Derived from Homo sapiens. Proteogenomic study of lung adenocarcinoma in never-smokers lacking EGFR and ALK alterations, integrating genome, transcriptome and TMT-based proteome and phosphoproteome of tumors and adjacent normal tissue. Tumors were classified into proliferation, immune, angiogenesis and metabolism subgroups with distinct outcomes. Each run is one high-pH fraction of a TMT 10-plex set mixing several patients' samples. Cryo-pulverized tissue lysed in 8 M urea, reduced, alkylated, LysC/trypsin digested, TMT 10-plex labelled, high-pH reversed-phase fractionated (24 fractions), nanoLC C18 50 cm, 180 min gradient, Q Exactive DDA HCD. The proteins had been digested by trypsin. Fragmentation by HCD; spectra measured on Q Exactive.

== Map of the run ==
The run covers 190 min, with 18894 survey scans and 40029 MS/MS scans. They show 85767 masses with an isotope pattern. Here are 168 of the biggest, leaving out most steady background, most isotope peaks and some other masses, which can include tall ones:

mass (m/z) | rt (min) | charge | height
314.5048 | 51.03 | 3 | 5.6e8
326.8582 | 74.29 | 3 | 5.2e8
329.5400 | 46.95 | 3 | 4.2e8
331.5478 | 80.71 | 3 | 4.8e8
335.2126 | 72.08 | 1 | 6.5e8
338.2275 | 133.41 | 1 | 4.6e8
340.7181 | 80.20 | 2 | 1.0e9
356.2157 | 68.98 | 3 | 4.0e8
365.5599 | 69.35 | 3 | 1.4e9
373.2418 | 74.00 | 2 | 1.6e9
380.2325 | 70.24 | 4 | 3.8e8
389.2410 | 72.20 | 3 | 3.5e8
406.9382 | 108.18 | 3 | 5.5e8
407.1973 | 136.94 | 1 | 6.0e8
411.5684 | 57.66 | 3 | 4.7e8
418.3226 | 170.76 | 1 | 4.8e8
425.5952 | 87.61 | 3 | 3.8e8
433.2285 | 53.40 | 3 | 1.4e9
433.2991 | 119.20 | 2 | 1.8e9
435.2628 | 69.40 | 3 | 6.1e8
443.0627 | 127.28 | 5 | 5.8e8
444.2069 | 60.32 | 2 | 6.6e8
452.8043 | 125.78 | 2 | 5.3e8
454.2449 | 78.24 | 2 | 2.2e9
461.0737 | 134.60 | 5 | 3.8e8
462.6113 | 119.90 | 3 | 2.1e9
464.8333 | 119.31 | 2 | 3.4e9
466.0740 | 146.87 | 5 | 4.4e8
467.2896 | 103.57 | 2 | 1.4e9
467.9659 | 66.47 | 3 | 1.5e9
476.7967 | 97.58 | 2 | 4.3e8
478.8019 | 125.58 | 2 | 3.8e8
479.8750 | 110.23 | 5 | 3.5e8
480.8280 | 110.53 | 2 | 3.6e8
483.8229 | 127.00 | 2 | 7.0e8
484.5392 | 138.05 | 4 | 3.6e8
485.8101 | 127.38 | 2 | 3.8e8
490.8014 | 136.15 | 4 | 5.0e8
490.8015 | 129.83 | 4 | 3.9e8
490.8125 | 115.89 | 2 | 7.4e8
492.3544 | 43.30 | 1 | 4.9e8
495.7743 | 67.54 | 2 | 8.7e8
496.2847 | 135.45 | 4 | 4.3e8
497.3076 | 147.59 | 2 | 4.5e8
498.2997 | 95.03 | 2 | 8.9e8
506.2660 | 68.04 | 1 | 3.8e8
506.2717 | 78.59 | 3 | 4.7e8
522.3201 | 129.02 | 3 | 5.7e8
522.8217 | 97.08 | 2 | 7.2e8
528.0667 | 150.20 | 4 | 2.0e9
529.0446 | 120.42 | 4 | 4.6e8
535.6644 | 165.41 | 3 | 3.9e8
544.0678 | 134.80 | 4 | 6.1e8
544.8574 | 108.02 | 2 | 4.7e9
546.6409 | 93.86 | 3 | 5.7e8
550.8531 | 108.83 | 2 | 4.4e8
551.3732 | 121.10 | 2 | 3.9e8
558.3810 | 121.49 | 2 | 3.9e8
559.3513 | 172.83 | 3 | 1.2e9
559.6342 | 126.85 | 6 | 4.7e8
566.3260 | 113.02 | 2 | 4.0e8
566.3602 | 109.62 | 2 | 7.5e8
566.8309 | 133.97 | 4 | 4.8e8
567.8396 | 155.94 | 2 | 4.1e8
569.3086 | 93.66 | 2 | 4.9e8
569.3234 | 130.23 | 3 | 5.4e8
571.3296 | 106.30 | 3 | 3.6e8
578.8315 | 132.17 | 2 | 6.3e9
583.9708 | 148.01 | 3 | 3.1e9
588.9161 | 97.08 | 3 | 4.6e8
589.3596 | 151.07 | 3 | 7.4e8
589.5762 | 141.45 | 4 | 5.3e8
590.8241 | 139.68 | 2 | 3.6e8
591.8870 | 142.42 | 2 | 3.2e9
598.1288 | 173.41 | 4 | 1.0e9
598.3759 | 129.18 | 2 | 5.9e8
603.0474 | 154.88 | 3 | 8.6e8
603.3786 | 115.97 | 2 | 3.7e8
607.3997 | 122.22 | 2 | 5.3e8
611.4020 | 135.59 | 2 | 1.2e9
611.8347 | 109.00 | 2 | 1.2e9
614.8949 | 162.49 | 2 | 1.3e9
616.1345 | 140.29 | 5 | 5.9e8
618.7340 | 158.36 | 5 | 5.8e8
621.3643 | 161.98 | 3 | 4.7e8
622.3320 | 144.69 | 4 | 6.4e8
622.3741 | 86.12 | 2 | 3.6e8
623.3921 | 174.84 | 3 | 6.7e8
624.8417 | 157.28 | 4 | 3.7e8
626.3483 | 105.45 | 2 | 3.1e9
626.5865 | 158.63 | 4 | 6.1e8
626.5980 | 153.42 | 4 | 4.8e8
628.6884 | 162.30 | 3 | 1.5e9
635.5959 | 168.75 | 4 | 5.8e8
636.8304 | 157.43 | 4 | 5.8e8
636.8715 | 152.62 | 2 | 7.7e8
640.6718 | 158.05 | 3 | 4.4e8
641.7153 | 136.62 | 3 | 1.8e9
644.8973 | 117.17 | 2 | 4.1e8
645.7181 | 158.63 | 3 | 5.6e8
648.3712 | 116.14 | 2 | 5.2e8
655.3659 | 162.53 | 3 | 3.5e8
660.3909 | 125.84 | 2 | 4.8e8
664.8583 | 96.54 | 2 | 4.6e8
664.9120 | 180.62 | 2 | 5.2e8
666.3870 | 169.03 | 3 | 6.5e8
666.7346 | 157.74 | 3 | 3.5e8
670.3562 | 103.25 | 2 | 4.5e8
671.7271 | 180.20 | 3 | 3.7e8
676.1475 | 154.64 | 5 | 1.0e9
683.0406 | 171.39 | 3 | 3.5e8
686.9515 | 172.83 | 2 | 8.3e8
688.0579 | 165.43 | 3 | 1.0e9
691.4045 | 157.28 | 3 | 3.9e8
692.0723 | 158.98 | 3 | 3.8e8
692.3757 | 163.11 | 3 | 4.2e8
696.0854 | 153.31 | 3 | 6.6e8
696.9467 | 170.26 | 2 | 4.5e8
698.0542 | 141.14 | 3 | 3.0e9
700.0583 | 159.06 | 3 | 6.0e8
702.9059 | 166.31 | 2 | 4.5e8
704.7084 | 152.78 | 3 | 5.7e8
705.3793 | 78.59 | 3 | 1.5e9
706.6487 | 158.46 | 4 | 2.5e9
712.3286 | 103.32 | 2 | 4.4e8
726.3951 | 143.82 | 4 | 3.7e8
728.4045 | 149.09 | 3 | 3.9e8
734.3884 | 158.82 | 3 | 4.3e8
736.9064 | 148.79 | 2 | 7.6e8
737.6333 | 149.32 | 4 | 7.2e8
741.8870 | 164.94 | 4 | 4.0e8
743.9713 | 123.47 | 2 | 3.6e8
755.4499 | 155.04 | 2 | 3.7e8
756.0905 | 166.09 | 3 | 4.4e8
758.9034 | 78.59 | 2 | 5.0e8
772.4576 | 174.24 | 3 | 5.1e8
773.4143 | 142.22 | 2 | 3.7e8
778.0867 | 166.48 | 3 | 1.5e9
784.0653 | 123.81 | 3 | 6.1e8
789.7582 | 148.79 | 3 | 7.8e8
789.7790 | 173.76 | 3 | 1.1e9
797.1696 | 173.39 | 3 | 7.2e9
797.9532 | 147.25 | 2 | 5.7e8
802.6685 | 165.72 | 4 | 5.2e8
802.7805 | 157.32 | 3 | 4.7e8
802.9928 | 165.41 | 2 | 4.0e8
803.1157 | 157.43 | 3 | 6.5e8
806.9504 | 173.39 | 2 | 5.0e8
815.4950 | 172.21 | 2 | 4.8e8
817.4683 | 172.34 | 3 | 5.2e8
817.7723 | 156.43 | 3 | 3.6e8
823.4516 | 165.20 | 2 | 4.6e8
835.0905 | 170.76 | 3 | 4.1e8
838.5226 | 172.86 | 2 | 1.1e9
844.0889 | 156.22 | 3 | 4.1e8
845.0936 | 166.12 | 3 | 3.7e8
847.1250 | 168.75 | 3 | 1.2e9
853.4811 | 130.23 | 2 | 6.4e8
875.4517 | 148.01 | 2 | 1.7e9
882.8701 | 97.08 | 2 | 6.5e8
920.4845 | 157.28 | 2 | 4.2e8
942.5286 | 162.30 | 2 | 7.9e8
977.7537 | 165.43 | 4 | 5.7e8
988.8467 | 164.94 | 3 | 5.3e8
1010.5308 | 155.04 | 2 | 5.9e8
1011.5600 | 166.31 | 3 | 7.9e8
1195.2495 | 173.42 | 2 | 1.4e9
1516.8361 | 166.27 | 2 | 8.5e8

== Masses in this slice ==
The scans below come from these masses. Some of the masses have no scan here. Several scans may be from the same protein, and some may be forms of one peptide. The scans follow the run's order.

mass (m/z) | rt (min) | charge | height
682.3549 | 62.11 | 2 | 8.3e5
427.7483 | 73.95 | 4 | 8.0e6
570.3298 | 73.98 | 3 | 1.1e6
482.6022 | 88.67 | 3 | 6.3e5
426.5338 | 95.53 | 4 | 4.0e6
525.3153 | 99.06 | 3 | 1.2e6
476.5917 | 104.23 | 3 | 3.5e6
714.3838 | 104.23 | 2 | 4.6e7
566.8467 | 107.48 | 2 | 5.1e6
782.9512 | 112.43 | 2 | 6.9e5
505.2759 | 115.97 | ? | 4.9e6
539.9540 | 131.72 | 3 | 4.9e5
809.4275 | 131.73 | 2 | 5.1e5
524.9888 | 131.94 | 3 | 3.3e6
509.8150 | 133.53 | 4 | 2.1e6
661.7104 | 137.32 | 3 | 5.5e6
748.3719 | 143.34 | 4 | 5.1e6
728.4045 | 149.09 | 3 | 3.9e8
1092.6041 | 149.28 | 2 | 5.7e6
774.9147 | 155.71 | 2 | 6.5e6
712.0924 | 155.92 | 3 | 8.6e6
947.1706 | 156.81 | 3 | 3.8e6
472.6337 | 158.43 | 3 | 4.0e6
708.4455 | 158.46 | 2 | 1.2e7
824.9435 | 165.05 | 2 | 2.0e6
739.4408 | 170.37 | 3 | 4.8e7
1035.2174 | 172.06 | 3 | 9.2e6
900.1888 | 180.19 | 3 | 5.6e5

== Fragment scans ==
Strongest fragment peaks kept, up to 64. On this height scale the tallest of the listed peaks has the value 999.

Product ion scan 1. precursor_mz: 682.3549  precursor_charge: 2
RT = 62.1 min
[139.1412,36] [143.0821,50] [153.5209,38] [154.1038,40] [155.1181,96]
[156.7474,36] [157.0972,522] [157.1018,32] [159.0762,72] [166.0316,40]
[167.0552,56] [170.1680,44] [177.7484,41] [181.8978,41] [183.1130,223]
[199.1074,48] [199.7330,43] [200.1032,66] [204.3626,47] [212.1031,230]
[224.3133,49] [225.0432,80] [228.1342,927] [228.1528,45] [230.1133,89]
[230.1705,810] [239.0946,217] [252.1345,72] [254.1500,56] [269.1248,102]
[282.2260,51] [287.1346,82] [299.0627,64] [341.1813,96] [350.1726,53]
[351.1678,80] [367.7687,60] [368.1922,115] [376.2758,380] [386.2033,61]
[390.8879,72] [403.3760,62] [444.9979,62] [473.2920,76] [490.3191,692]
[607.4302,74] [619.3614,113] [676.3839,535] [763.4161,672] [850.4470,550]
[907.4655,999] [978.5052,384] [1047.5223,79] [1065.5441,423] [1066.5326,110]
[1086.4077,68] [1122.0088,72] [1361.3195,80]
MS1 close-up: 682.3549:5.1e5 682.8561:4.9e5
Peak assignments:
376.2758  y(1)
490.3191  y(2)
619.3614  y(3)
676.3839  y(4)
763.4161  y(5)
850.4470  y(6)
907.4655  y(7)
978.5052  y(8)
1065.5441  y(9)
157.0972  b(2)
228.1342  b(3)
386.2033  b(5)
473.2920  y(2)-NH3
1047.5223  y(9)-H2O
368.1922  b(5)-H2O
143.0821  int(AA)
159.0762  int(AS)
212.1031  int(AAS-H2O)
230.1133  int(AAS)
287.1346  int(ASAG)
230.1705  tag ion
Likeliest peptide: GVAASAGSSGENK[+229.1629] (99%)

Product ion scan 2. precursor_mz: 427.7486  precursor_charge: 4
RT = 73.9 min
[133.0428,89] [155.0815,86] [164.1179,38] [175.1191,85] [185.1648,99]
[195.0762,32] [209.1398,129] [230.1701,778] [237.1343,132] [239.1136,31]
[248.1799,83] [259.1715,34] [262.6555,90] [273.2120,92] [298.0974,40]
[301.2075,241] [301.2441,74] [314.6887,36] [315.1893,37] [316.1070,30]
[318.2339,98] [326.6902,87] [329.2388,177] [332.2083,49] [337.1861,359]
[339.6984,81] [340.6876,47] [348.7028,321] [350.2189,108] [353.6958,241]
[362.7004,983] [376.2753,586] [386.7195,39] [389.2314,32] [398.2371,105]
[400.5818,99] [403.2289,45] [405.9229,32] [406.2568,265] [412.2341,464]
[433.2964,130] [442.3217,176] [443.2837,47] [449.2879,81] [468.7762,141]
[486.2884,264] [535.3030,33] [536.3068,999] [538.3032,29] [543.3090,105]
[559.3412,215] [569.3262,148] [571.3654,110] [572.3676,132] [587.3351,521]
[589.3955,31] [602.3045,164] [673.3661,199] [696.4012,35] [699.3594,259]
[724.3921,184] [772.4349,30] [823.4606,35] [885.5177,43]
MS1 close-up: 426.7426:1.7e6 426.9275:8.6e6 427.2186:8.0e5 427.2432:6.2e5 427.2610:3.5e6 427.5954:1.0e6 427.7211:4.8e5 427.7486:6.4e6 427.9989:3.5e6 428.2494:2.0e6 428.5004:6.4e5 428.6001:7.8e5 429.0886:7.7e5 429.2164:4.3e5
Peak assignments:
376.2753  y(1)
536.3068  y(2)
673.3661  y(3)
337.1861  y(3)++
772.4349  y(4)
386.7195  y(4)++
885.5177  y(5)
301.2075  b(1)
486.2884  b(3)
587.3351  b(4)
724.3921  b(5)
362.7004  b(5)++
823.4606  b(6)
412.2341  b(6)++
468.7762  b(7)++
569.3262  b(4)-H2O
353.6958  b(5)-H2O++
403.2289  b(6)-H2O++
273.2120  a(1)
559.3412  a(4)
696.4012  a(5)
209.1398  int(HV-CO)
237.1343  int(HV)
239.1136  int(TH)
298.0974  int(HC[+57.0215])
350.2189  int(HVL)
449.2879  int(HVLV)
133.0428  immonium C(cam)
230.1701  tag ion
Likeliest peptide: [+229.1629]-AQGTHVLVHC[+57.0215]K[+229.1629] (99%)

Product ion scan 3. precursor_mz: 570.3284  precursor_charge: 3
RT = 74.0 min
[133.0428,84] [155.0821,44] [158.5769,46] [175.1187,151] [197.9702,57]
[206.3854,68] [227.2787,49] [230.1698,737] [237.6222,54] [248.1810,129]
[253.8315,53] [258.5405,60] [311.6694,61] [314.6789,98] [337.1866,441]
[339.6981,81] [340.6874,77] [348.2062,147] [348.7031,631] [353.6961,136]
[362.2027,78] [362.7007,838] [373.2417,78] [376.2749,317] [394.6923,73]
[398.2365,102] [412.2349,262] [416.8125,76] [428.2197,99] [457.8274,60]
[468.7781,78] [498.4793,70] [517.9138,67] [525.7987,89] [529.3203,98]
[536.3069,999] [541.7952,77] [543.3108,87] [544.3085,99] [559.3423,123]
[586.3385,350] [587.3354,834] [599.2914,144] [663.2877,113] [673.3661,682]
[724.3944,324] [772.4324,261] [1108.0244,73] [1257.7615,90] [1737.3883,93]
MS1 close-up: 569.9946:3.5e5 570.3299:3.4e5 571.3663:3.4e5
Peak assignments:
376.2749  y(1)
536.3069  y(2)
673.3661  y(3)
337.1866  y(3)++
772.4324  y(4)
587.3354  b(4)
724.3944  b(5)
362.7007  b(5)++
412.2349  b(6)++
468.7781  b(7)++
353.6961  b(5)-H2O++
559.3423  a(4)
133.0428  immonium C(cam)
230.1698  tag ion
Likeliest peptide: [+229.1629]-AQGTHVLVHC[+57.0215]K[+229.1629] at M+1 (99%)

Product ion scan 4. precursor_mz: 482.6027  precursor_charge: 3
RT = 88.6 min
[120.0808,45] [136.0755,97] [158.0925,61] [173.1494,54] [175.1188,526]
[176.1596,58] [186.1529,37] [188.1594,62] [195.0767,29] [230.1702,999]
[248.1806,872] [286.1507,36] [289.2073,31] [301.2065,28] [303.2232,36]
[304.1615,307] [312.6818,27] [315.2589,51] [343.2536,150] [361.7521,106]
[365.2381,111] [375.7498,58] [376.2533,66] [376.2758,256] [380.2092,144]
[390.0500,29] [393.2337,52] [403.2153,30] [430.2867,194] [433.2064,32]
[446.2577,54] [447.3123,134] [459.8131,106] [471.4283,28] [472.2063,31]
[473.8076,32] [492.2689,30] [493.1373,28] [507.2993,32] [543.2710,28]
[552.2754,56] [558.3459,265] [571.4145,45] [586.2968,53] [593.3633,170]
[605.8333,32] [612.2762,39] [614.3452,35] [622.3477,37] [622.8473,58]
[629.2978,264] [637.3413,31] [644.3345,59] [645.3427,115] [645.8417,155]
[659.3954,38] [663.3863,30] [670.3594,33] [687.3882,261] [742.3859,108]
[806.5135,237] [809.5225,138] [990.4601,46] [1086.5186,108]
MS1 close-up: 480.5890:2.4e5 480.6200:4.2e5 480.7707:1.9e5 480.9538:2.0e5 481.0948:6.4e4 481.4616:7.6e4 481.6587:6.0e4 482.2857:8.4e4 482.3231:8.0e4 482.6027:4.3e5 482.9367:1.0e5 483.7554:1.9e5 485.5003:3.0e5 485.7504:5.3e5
Peak assignments:
175.1188  y(1)
304.1615  y(2)
433.2064  y(3)
380.2092  y(6)++
552.2754  y(9)++
343.2536  b(1)
430.2867  b(2)
558.3459  b(3)
687.3882  b(4)
507.2993  b(7)++
158.0925  y(1)-NH3
286.1507  y(2)-H2O
629.2978  y(5)-NH3
742.3859  y(6)-NH3
1086.5186  y(9)-NH3
543.2710  y(9)-H2O++
670.3594  b(4)-NH3
315.2589  a(1)
659.3954  a(4)
230.1702  tag ion
Likeliest peptide: [+229.1629]-LSQELGREER (99%)

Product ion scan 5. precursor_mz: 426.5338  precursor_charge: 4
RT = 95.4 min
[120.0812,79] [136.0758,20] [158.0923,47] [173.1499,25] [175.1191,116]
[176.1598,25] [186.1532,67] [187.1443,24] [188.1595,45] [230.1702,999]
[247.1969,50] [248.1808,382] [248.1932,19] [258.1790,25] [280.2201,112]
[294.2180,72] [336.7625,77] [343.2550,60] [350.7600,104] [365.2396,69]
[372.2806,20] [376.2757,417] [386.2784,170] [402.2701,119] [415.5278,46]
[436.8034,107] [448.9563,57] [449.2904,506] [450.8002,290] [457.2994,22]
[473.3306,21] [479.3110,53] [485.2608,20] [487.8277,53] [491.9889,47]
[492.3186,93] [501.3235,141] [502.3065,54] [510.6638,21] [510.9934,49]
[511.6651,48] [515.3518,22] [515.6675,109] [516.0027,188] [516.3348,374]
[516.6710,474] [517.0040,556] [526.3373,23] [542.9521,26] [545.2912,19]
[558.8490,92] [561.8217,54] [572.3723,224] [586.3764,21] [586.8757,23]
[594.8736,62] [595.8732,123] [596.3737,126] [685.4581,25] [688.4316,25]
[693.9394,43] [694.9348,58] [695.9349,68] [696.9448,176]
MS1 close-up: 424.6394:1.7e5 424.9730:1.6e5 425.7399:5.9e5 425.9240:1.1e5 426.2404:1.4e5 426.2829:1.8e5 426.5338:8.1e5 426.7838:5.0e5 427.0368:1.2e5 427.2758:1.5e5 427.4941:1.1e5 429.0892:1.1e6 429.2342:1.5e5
Peak assignments:
376.2757  y(1)
402.2701  y(5)++
502.3065  y(7)++
558.8490  y(8)++
294.2180  b(1)++
350.7600  b(2)++
386.2784  b(3)++
450.8002  b(4)++
501.3235  b(5)++
586.3764  b(7)++
515.3518  y(2)-NH3
258.1790  y(2)-NH3++
572.3723  y(3)-NH3
685.4581  y(4)-NH3
492.3186  b(5)-H2O++
230.1702  tag ion
586.8757  b(7)++ isotope
Likeliest peptide: [+229.1629]-K[+229.1629]LAETLGRK[+229.1629] (99%)

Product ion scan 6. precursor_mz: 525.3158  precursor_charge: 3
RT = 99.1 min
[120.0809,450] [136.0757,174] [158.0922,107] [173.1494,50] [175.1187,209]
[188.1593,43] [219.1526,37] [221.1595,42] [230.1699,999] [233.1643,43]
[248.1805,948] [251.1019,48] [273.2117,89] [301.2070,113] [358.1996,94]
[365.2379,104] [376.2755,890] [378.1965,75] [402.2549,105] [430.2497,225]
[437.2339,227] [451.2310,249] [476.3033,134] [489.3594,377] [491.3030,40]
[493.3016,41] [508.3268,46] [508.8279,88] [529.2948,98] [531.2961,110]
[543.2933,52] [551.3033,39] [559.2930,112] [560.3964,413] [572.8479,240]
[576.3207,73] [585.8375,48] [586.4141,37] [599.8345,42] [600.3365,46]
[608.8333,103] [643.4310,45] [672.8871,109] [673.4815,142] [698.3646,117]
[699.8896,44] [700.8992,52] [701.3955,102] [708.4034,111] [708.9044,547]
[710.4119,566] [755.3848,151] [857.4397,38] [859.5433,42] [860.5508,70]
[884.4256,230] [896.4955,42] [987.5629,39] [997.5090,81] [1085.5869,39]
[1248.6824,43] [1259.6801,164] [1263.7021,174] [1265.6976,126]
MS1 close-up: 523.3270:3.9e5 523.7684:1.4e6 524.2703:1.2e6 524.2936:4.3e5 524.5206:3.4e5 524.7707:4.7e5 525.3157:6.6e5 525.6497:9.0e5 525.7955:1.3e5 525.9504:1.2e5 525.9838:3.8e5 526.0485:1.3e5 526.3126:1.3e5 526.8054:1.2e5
Peak assignments:
376.2755  y(1)
489.3594  y(2)
560.3964  y(3)
673.4815  y(4)
859.5433  y(6)
508.3268  y(7)++
572.8479  y(8)++
301.2070  b(1)
430.2497  b(2)
559.2930  b(3)
358.1996  b(4)++
451.2310  b(6)++
1085.5869  b(8)
543.2933  b(8)++
599.8345  b(9)++
698.3646  b(4)-NH3
755.3848  b(5)-NH3
378.1965  b(5)-NH3++
884.4256  b(6)-NH3
997.5090  b(7)-NH3
273.2117  a(1)
402.2549  a(2)
531.2961  a(3)
230.1699  tag ion
600.3365  b(9)++ isotope
Likeliest peptide: [+229.1629]-AEERGELALK[+229.1629] (99%)

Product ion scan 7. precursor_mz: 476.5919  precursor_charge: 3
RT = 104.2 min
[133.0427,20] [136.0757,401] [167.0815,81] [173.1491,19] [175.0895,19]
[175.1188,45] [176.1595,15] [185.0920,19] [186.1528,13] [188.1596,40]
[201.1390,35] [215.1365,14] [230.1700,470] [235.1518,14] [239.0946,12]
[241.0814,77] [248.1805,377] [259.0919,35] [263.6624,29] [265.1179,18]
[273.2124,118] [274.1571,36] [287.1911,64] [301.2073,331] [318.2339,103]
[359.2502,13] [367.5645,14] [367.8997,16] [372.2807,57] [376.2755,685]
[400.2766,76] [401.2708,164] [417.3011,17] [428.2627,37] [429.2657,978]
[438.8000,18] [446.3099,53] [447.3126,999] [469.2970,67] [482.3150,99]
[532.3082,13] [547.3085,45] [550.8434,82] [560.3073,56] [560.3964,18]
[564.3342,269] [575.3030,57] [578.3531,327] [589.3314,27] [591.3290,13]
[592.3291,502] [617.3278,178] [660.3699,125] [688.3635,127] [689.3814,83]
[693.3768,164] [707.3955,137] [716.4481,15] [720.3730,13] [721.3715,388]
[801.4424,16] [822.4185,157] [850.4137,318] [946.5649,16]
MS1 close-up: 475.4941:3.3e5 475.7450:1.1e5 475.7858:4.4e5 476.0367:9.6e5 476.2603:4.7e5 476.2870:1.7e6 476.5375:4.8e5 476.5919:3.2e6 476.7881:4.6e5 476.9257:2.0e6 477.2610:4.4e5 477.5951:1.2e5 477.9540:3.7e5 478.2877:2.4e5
Peak assignments:
376.2755  y(1)
447.3126  y(2)
578.3531  y(3)
707.3955  y(4)
301.2073  b(1)
429.2657  b(2)
592.3291  b(3)
721.3715  b(4)
850.4137  b(5)
359.2502  y(1)-NH3
689.3814  y(4)-H2O
575.3030  b(3)-NH3
273.2124  a(1)
401.2708  a(2)
564.3342  a(3)
693.3768  a(4)
822.4185  a(5)
241.0814  int(EE-H2O)
259.0919  int(EE)
136.0757  immonium Y
230.1700  tag ion
Likeliest peptide: [+229.1629]-AQYEEMAK[+229.1629] (99%)

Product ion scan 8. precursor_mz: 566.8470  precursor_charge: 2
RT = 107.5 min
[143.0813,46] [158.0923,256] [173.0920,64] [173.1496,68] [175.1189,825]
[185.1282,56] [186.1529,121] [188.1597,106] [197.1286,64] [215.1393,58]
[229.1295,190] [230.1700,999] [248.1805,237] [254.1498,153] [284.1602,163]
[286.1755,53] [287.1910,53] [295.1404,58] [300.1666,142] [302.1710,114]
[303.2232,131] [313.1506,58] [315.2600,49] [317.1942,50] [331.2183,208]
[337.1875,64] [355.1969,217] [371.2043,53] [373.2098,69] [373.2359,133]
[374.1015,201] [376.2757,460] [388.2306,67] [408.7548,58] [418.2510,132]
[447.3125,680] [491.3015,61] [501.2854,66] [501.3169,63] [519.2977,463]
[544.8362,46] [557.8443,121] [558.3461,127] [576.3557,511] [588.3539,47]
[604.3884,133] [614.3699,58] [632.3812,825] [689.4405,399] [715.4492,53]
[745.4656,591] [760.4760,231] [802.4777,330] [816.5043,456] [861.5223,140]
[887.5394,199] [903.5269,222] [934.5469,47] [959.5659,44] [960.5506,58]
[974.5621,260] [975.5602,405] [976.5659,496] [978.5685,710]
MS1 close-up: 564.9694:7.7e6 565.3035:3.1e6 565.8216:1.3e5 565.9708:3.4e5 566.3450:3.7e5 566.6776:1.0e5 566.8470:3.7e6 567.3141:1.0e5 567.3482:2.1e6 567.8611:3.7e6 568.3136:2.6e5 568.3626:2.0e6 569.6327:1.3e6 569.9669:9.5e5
Peak assignments:
175.1189  y(1)
317.1942  y(3)
388.2306  y(4)
501.3169  y(5)
715.4492  y(7)
802.4777  y(8)
331.2183  b(1)
418.2510  b(2)
519.2977  b(3)
632.3812  b(4)
745.4656  b(5)
816.5043  b(6)
887.5394  b(7)
158.0923  y(1)-NH3
229.1295  y(2)-NH3
300.1666  y(3)-NH3
371.2043  y(4)-NH3
501.2854  b(3)-H2O
614.3699  b(4)-H2O
303.2232  a(1)
491.3015  a(3)
604.3884  a(4)
557.8443  prec-H2O++
284.1602  int(STI-H2O)
302.1710  int(STI)
230.1700  tag ion
558.3461  prec-H2O++ isotope
Likeliest peptide: [+229.1629]-TSTILAAAR (99%)

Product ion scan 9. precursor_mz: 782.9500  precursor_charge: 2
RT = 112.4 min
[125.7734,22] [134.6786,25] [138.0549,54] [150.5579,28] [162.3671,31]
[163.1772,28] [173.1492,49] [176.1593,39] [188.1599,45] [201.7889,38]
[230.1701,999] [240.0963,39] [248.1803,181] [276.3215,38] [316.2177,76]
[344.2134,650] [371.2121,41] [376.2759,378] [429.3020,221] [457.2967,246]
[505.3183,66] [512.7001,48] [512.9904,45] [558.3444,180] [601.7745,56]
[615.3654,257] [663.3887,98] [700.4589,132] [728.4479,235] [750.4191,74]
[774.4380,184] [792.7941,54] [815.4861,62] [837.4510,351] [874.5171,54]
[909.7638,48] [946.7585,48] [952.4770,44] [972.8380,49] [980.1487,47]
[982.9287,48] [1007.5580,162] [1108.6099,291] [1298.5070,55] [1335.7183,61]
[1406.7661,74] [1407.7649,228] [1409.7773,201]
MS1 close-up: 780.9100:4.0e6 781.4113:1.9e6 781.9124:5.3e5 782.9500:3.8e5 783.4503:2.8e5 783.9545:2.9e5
Peak assignments:
376.2759  y(1)
505.3183  y(2)
663.3887  y(4)
750.4191  y(5)
837.4510  y(6)
1007.5580  y(8)
1108.6099  y(9)
344.2134  b(1)
457.2967  b(2)
558.3444  b(3)
615.3654  b(4)
728.4479  b(5)
815.4861  b(6)
316.2177  a(1)
429.3020  a(2)
700.4589  a(5)
774.4380  prec-NH3++
230.1701  tag ion
Likeliest peptide: [+229.1629]-NLTGLSSGTEK[+229.1629] (99%)

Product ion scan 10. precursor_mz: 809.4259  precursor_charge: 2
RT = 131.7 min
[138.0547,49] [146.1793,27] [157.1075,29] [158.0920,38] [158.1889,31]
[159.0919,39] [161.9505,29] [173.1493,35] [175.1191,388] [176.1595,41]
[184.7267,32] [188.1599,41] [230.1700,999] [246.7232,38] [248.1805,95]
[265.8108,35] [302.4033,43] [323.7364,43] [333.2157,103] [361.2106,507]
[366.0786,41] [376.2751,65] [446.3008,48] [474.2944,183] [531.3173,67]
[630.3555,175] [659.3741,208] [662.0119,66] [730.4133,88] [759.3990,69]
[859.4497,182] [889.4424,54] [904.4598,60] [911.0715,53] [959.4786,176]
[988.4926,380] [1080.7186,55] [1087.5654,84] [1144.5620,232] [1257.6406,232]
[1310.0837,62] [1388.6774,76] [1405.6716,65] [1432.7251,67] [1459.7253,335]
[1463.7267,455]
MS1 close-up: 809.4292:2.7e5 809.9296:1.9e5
Peak assignments:
175.1191  y(1)
630.3555  y(5)
759.3990  y(6)
959.4786  y(8)
1144.5620  y(10)
1257.6406  y(11)
361.2106  b(1)
474.2944  b(2)
531.3173  b(3)
659.3741  b(4)
730.4133  b(5)
859.4497  b(6)
988.4926  b(7)
1087.5654  b(8)
157.1075  y(1)-H2O
158.0920  y(1)-NH3
333.2157  a(1)
446.3008  a(2)
230.1700  tag ion
Likeliest peptide: [+229.1629]-MLGQAEEVVQER (99%)

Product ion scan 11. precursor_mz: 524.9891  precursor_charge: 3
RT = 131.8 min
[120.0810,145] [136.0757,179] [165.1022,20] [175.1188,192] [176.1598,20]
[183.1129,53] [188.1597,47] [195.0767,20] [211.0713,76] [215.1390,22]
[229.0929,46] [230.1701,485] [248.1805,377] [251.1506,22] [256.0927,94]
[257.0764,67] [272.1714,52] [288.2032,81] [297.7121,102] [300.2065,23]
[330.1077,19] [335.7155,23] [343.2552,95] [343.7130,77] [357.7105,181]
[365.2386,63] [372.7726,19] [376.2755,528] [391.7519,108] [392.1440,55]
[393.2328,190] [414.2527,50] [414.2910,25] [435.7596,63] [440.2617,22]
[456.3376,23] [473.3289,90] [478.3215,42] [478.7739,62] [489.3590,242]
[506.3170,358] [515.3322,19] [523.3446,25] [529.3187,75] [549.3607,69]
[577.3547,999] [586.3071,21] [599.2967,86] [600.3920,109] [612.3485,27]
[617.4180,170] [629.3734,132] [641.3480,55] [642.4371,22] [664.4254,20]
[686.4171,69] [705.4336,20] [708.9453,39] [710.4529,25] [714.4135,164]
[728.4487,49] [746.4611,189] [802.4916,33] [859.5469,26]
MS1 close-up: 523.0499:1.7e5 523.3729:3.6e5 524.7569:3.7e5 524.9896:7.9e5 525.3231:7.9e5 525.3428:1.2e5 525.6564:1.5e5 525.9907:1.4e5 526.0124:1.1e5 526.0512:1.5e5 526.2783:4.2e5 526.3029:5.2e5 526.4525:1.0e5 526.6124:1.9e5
Peak assignments:
376.2755  y(1)
489.3590  y(2)
617.4180  y(3)
746.4611  y(4)
859.5469  y(5)
393.2328  b(1)
506.3170  b(2)
577.3547  b(3)
714.4135  b(4)
357.7105  b(4)++
414.2527  b(5)++
478.7739  b(6)++
600.3920  y(3)-NH3
728.4487  y(4)-H2O
365.2386  a(1)
478.3215  a(2)
549.3607  a(3)
686.4171  a(4)
251.1506  int(HL)
136.0757  immonium Y
230.1701  tag ion
Likeliest peptide: [+229.1629]-YLAHLEQLK[+229.1629] (99%)

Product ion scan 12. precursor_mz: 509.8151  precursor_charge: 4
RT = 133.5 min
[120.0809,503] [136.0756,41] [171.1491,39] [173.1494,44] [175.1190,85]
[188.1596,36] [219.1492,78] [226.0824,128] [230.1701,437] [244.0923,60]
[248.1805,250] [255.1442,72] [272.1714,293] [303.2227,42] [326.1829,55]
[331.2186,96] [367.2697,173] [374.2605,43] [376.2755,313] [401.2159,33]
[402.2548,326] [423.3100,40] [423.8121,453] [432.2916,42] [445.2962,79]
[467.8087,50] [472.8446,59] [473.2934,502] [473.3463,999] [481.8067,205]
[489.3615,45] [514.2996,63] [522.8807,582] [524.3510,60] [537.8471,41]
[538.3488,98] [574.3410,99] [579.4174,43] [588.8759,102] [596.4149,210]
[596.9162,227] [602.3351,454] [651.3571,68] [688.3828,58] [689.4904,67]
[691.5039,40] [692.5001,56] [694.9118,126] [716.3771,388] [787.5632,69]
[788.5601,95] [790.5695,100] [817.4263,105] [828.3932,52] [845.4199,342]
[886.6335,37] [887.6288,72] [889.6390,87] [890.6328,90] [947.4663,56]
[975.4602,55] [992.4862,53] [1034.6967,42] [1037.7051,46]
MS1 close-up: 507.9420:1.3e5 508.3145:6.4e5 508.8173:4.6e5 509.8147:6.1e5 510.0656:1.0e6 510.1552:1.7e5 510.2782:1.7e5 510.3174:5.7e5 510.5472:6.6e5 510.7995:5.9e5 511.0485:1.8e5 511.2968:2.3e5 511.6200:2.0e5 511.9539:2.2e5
Peak assignments:
376.2755  y(1)
367.2697  y(2)++
423.8121  y(3)++
473.3463  y(4)++
522.8807  y(5)++
596.4149  y(6)++
331.2186  b(1)
402.2548  b(2)
473.2934  b(3)
602.3351  b(4)
716.3771  b(5)
845.4199  b(6)
992.4862  b(7)
828.3932  b(6)-NH3
975.4602  b(7)-NH3
303.2227  a(1)
374.2605  a(2)
445.2962  a(3)
574.3410  a(4)
688.3828  a(5)
817.4263  a(6)
226.0824  int(EN-H2O)
244.0923  int(EN)
120.0809  immonium F
230.1701  tag ion
596.9162  y(6)++ isotope
Likeliest peptide: [+229.1629]-TAAENEFVVLK[+229.1629]K[+229.1629] (99%)

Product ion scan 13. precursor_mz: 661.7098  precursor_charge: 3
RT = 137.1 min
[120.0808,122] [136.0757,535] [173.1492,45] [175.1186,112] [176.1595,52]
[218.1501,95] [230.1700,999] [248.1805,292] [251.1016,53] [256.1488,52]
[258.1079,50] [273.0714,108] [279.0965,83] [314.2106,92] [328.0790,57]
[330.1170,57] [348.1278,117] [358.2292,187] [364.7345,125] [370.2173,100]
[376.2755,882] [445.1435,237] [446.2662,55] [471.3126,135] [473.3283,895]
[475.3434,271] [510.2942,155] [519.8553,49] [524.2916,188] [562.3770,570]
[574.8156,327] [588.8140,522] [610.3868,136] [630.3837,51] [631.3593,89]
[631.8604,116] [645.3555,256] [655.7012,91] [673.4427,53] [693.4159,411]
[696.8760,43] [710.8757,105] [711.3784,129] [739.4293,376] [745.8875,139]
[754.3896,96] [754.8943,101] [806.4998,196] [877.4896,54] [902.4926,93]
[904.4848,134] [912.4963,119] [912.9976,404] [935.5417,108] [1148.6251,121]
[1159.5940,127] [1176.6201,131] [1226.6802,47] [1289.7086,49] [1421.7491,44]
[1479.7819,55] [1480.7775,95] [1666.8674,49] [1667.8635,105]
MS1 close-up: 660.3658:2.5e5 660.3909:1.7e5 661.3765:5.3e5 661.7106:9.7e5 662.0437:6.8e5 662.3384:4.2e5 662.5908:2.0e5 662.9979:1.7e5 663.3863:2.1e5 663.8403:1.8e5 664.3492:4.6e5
Peak assignments:
376.2755  y(1)
475.3434  y(2)
562.3770  y(3)
693.4159  y(4)
806.4998  y(5)
935.5417  y(6)
358.2292  b(1)
471.3126  b(2)
314.2106  b(3)++
524.2916  b(6)++
1176.6201  b(7)
588.8140  b(7)++
1289.7086  b(8)
645.3555  b(8)++
710.8757  b(9)++
754.3896  b(10)++
610.3868  b(3)-NH3
739.4293  b(4)-NH3
370.2173  b(4)-NH3++
902.4926  b(5)-NH3
1159.5940  b(7)-NH3
1148.6251  a(7)
655.7012  prec-NH3+++
258.1079  int(QE)
136.0757  immonium Y
230.1700  tag ion
711.3784  b(9)++ isotope
754.8943  b(10)++ isotope
Likeliest peptide: [+229.1629]-QLREYQELMSVK[+229.1629] at M+1 (99%)

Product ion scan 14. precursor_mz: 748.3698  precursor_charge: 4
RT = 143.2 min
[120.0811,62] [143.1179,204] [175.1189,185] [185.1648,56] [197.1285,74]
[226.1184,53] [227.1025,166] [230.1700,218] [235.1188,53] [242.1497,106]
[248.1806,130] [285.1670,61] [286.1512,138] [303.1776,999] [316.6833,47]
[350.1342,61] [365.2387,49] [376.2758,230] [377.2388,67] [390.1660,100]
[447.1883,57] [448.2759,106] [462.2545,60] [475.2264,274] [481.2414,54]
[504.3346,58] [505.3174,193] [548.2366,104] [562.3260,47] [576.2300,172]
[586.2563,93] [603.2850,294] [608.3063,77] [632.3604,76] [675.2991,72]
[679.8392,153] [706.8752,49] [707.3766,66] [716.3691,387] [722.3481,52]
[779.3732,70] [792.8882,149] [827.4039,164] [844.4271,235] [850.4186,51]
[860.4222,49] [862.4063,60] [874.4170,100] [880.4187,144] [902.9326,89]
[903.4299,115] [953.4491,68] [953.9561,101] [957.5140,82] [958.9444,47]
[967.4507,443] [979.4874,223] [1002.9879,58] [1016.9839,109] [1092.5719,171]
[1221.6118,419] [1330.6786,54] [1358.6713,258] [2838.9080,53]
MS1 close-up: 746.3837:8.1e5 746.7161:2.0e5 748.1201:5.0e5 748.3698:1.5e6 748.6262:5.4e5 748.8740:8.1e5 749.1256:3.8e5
Peak assignments: -
Likeliest peptide: unassigned

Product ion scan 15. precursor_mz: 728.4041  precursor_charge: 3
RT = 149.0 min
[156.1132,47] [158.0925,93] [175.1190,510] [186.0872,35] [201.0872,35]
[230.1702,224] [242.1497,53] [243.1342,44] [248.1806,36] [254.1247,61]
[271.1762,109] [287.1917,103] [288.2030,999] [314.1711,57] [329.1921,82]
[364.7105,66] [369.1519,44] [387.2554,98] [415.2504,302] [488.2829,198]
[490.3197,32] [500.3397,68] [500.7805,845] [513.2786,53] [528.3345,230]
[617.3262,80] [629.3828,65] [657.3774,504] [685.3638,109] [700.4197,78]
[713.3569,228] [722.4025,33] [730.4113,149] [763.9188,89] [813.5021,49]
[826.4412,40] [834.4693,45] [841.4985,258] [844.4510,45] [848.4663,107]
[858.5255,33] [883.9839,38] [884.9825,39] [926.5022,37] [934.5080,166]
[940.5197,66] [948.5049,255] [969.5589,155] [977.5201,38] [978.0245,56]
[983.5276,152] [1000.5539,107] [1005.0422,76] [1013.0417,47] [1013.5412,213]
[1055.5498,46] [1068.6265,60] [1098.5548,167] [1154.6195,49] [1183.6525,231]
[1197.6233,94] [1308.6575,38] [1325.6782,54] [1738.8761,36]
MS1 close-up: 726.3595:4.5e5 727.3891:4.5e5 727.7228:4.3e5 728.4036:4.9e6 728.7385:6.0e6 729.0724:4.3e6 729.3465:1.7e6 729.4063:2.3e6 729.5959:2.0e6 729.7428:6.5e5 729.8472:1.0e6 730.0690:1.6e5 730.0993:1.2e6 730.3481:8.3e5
Peak assignments:
175.1190  y(1)
288.2030  y(2)
488.2829  y(4)
617.3262  y(5)
730.4113  y(6)
1000.5539  y(9)
500.7805  y(9)++
763.9188  y(14)++
884.9825  y(16)++
287.1917  b(1)
415.2504  b(2)
528.3345  b(3)
657.3774  b(4)
841.4985  b(6)
969.5589  b(7)
1068.6265  b(8)
1183.6525  b(9)
848.4663  b(14)++
883.9839  b(15)++
948.5049  b(16)++
1005.0422  b(17)++
158.0925  y(1)-NH3
271.1762  y(2)-NH3
926.5022  y(8)-NH3
983.5276  y(9)-NH3
1098.5548  y(10)-NH3
1197.6233  y(11)-NH3
1325.6782  y(12)-NH3
387.2554  a(2)
500.3397  a(3)
629.3828  a(4)
813.5021  a(6)
722.4025  prec-H2O+++
201.0872  int(EA)
242.1497  int(QL)
243.1342  int(LE)
314.1711  int(LEA)
230.1702  tag ion
Likeliest peptide: [+229.1629]-GQLEALQVDGGRLEAELR (99%)

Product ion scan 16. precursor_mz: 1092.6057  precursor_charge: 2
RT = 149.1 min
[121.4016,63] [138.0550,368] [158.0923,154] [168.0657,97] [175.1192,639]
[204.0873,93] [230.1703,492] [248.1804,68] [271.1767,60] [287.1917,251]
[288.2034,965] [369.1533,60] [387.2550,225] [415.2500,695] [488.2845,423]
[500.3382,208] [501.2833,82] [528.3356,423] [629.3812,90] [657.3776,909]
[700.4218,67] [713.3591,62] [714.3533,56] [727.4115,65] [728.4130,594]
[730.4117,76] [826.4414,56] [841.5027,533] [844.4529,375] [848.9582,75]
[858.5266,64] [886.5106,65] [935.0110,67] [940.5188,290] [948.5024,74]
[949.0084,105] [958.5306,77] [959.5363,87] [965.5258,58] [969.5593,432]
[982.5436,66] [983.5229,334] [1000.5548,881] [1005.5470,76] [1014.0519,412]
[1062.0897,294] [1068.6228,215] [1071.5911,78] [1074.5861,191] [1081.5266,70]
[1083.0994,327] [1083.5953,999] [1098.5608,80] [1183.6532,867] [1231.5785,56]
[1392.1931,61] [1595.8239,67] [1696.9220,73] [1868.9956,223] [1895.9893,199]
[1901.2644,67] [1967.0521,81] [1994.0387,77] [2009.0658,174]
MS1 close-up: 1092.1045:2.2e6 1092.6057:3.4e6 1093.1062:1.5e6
Peak assignments:
175.1192  y(1)
288.2034  y(2)
488.2845  y(4)
730.4117  y(6)
886.5106  y(7)
1000.5548  y(9)
949.0084  y(17)++
287.1917  b(1)
415.2500  b(2)
528.3356  b(3)
657.3776  b(4)
728.4130  b(5)
841.5027  b(6)
969.5593  b(7)
1068.6228  b(8)
1183.6532  b(9)
727.4115  b(12)++
1895.9893  b(16)
948.5024  b(16)++
2009.0658  b(17)
158.0923  y(1)-NH3
271.1767  y(2)-NH3
982.5436  y(9)-H2O
983.5229  y(9)-NH3
1098.5608  y(10)-NH3
387.2550  a(2)
500.3382  a(3)
629.3812  a(4)
700.4218  a(5)
1083.0994  prec-H2O++
1083.5953  prec-NH3++
230.1703  tag ion
Likeliest peptide: [+229.1629]-GQLEALQVDGGRLEAELR at M+1 (99%)

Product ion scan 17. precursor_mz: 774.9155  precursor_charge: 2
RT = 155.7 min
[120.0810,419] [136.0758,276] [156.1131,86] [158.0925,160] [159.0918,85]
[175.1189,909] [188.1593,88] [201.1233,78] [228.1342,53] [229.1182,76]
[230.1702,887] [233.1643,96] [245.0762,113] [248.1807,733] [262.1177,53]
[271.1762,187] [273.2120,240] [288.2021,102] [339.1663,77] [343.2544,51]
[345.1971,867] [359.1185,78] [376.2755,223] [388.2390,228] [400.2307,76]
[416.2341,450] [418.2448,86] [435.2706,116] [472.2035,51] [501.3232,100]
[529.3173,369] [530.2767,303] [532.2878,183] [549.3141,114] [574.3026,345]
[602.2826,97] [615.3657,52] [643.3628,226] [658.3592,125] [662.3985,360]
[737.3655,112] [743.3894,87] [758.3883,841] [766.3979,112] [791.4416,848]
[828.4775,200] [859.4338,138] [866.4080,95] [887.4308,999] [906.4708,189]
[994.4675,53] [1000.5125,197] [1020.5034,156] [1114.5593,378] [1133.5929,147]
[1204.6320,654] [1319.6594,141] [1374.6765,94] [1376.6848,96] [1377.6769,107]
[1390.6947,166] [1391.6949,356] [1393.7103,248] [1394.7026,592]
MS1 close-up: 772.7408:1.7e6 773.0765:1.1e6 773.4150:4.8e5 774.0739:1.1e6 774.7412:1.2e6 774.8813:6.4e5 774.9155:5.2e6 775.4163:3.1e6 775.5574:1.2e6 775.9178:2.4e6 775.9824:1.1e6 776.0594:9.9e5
Peak assignments:
175.1189  y(1)
288.2021  y(2)
435.2706  y(3)
549.3141  y(4)
662.3985  y(5)
791.4416  y(6)
906.4708  y(7)
1020.5034  y(8)
1133.5929  y(9)
1204.6320  y(10)
345.1971  b(1)
416.2341  b(2)
529.3173  b(3)
643.3628  b(4)
758.3883  b(5)
887.4308  b(6)
1000.5125  b(7)
1114.5593  b(8)
158.0925  y(1)-NH3
271.1762  y(2)-NH3
418.2448  y(3)-NH3
532.2878  y(4)-NH3
388.2390  a(2)
501.3232  a(3)
615.3657  a(4)
859.4338  a(6)
766.3979  prec-NH3++
228.1342  int(LN)
245.0762  int(DE)
262.1177  int(NF)
359.1185  int(NDE)
472.2035  int(LNDE)
120.0810  immonium F
230.1702  tag ion
Likeliest peptide: [+229.1629]-DALNDEINFLR (99%)

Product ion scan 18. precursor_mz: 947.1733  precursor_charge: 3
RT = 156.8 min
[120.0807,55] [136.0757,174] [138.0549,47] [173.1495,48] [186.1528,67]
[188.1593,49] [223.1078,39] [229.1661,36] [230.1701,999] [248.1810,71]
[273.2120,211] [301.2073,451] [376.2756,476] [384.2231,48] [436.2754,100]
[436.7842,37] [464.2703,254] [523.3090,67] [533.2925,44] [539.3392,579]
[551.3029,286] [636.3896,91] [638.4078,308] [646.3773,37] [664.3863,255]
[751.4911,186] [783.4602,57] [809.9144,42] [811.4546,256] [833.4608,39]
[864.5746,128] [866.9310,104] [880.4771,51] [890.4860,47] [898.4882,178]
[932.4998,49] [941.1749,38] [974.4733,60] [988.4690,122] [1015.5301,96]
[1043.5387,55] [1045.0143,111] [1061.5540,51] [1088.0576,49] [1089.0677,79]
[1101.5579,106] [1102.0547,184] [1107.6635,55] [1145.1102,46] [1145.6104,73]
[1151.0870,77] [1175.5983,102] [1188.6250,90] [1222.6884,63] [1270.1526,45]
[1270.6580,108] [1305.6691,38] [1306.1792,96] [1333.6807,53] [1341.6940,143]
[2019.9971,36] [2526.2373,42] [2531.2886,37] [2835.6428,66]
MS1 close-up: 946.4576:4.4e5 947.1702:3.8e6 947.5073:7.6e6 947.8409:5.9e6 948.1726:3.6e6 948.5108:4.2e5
Peak assignments:
376.2756  y(1)
539.3392  y(2)
638.4078  y(3)
751.4911  y(4)
864.5746  y(5)
1107.6635  y(7)
1222.6884  y(8)
1145.1102  y(17)++
1188.6250  y(18)++
1270.1526  y(19)++
301.2073  b(1)
464.2703  b(2)
551.3029  b(3)
664.3863  b(4)
811.4546  b(5)
898.4882  b(6)
1061.5540  b(7)
1175.5983  b(8)
866.9310  b(13)++
988.4690  b(15)++
1045.0143  b(16)++
1101.5579  b(17)++
1151.0870  b(18)++
533.2925  b(3)-H2O
646.3773  b(4)-H2O
880.4771  b(6)-H2O
1043.5387  b(7)-H2O
273.2120  a(1)
436.2754  a(2)
523.3090  a(3)
636.3896  a(4)
783.4602  a(5)
941.1749  prec-H2O+++
120.0807  immonium F
136.0757  immonium Y
230.1701  tag ion
1102.0547  b(17)++ isotope
1145.6104  y(17)++ isotope
1270.6580  y(19)++ isotope
Likeliest peptide: [+229.1629]-AYSLFSYNTQGRDNELLVYK[+229.1629] (99%)

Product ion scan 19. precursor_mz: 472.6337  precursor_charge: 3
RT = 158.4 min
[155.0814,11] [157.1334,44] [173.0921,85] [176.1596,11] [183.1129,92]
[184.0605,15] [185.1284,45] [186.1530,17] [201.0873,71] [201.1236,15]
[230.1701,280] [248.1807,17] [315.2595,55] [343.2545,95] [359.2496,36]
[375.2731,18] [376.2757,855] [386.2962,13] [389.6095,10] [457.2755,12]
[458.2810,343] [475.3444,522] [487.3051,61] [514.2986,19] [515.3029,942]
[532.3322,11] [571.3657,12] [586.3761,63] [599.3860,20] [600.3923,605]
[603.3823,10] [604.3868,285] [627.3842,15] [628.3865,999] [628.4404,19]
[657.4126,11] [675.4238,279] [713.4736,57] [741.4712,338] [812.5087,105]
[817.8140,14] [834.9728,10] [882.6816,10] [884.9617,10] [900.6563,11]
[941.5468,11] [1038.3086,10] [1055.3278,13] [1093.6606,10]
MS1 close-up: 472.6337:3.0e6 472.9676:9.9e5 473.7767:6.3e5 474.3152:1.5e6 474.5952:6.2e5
Peak assignments:
376.2757  y(1)
475.3444  y(2)
604.3868  y(3)
675.4238  y(4)
343.2545  b(1)
458.2810  b(2)
515.3029  b(3)
628.3865  b(4)
741.4712  b(5)
812.5087  b(6)
941.5468  b(7)
359.2496  y(1)-NH3
586.3761  y(3)-H2O
657.4126  y(4)-H2O
315.2595  a(1)
487.3051  a(3)
600.3923  a(4)
713.4736  a(5)
157.1334  int(IA-CO)
173.0921  int(AE-CO)
185.1284  int(IA)
201.0873  int(AE)
230.1701  tag ion
Likeliest peptide: [+229.1629]-LDGIIAEVK[+229.1629] (99%)

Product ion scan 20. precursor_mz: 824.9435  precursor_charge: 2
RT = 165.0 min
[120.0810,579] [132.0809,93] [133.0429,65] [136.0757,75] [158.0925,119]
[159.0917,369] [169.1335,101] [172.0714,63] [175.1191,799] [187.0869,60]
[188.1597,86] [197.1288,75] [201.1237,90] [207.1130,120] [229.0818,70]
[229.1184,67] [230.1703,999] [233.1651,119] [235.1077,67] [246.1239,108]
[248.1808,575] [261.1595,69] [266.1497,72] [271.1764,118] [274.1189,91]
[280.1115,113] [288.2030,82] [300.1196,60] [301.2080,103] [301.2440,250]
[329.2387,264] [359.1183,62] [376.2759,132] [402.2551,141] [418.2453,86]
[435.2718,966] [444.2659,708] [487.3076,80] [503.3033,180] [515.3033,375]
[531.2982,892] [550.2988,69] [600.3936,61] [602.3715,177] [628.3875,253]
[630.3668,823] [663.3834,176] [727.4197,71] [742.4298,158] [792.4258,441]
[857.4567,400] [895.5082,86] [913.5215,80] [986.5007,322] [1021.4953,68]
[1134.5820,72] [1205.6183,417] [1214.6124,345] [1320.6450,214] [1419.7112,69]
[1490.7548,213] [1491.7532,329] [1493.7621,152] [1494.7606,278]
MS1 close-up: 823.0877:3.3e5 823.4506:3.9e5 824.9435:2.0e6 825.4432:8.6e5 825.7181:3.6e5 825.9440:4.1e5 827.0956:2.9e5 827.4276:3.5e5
Compared with scan 17, this peptide measures about 100.06 Da heavier. The peaks in common include scan 17's y(1), y(2) and y(3). Shifted by that mass: scan 17's b(8) to 1214.6124 (b(9) here).
Peak assignments:
175.1191  y(1)
288.2030  y(2)
435.2718  y(3)
550.2988  y(4)
663.3834  y(5)
792.4258  y(6)
1021.4953  y(8)
1134.5820  y(9)
1205.6183  y(10)
1320.6450  y(11)
329.2387  b(1)
444.2659  b(2)
515.3033  b(3)
628.3875  b(4)
742.4298  b(5)
857.4567  b(6)
986.5007  b(7)
1214.6124  b(9)
158.0925  y(1)-NH3
271.1764  y(2)-NH3
418.2453  y(3)-NH3
301.2440  a(1)
487.3076  a(3)
600.3936  a(4)
201.1237  int(IN[+0.9840]-CO)
229.1184  int(IN[+0.9840])
233.1651  int(FL-CO)
261.1595  int(FL)
359.1183  int(NDE)
120.0810  immonium F
230.1703  tag ion
Likeliest peptide: [+229.1629]-VDALNDEIN[+0.9840]FLR (99%)

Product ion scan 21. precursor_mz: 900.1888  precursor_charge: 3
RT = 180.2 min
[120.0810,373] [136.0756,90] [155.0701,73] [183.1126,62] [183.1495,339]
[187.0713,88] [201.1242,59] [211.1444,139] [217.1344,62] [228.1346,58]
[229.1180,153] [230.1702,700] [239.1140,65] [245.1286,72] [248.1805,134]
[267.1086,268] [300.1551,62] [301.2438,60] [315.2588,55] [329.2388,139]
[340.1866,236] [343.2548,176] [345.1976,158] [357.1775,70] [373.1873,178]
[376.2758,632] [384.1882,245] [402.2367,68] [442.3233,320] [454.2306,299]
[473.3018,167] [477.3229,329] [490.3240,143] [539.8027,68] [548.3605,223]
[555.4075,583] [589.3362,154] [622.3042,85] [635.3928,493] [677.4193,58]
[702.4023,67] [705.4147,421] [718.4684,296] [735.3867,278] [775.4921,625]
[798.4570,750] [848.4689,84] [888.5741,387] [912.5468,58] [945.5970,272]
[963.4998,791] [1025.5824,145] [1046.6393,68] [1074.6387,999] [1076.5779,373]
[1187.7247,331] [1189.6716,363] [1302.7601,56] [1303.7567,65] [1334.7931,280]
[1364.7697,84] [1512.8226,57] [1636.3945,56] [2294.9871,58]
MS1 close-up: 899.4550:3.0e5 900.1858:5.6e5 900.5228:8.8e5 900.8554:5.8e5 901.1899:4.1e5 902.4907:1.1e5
Peak assignments:
376.2758  y(1)
477.3229  y(2)
548.3605  y(3)
635.3928  y(4)
798.4570  y(5)
1025.5824  y(7)
1364.7697  y(10)
329.2388  b(1)
442.3233  b(2)
555.4075  b(3)
718.4684  b(4)
775.4921  b(5)
888.5741  b(6)
945.5970  b(7)
1074.6387  b(8)
1187.7247  b(9)
1334.7931  b(10)
301.2438  a(1)
1046.6393  a(8)
183.1495  int(PI-CO)
187.0713  int(GE)
211.1444  int(PI)
217.1344  int(FP-CO)
228.1346  int(NI)
245.1286  int(FP)
300.1551  int(LGE)
340.1866  int(PIE)
357.1775  int(IEN)
454.2306  int(PIEN)
120.0810  immonium F
136.0756  immonium Y
230.1702  tag ion
Likeliest peptide: [+229.1629]-VLLYGLGEIFPIENIYSATK[+229.1629] (99%)

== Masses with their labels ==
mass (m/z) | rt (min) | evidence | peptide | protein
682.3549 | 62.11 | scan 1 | GVAASAGSSGENK[+229.1629] | RFC4
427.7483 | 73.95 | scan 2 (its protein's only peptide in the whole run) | [+229.1629]-AQGTHVLVHC[+57.0215]K[+229.1629] | SSH3 (rests on one peptide)
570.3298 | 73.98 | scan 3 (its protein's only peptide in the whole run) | [+229.1629]-AQGTHVLVHC[+57.0215]K[+229.1629] at M+1 | SSH3 (rests on one peptide)
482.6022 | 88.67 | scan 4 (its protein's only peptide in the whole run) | [+229.1629]-LSQELGREER | PCDH12 (rests on one peptide)
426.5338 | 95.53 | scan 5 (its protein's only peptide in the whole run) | [+229.1629]-K[+229.1629]LAETLGRK[+229.1629] | LIMS1 (rests on one peptide)
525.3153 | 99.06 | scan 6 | [+229.1629]-AEERGELALK[+229.1629] | KRT7 (or a close relative)
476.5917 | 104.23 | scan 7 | [+229.1629]-AQYEEMAK[+229.1629] | KRT7 (or a close relative)
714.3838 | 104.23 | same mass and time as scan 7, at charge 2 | [+229.1629]-AQYEEMAK[+229.1629] | KRT7 (or a close relative)
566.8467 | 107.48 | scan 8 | [+229.1629]-TSTILAAAR | RFC4
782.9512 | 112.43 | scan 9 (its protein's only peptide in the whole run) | [+229.1629]-NLTGLSSGTEK[+229.1629] | POLR2M (rests on one peptide)
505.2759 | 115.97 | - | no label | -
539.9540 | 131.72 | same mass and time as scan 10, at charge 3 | [+229.1629]-MLGQAEEVVQER | TCP1
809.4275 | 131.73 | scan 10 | [+229.1629]-MLGQAEEVVQER | TCP1
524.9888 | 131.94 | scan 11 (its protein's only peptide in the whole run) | [+229.1629]-YLAHLEQLK[+229.1629] | GBP2 (rests on one peptide)
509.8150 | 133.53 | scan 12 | [+229.1629]-TAAENEFVVLK[+229.1629]K[+229.1629] | KRT7 (or a close relative)
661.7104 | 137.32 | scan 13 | [+229.1629]-QLREYQELMSVK[+229.1629] at M+1 | KRT7 (or a close relative)
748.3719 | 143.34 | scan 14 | no label | -
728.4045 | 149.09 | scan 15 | [+229.1629]-GQLEALQVDGGRLEAELR | KRT7 (or a close relative)
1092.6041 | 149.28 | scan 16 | [+229.1629]-GQLEALQVDGGRLEAELR at M+1 | KRT7 (or a close relative)
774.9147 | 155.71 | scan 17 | [+229.1629]-DALNDEINFLR | KRT7 (or a close relative)
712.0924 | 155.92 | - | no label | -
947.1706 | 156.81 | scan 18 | [+229.1629]-AYSLFSYNTQGRDNELLVYK[+229.1629] | APCS
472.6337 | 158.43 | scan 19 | [+229.1629]-LDGIIAEVK[+229.1629] | KRT7 (or a close relative)
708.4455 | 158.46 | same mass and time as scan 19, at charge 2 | [+229.1629]-LDGIIAEVK[+229.1629] | KRT7 (or a close relative)
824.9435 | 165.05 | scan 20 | [+229.1629]-VDALNDEIN[+0.9840]FLR | KRT7 (or a close relative)
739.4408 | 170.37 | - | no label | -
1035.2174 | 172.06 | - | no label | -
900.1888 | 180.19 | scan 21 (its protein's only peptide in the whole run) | [+229.1629]-VLLYGLGEIFPIENIYSATK[+229.1629] | EYA3 (rests on one peptide)

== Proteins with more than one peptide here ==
- Scans 1 and 8: 2 peptides of Replication factor C subunit 4 (RFC4, P35249). These scans cover residues 21-33 and 85-93 of its 363 residues.
- Scans 6, 7, 12, 13, 15, 16, 17, 19 and 20: 8 peptides of Keratin, type II cytoskeletal 7 (KRT7, P08729). These scans cover residues 150-167, 188-199, 215-226, 257-273, 339-348 and 371-382 of its 469 residues. 2 of the peptides could also come from a close relative.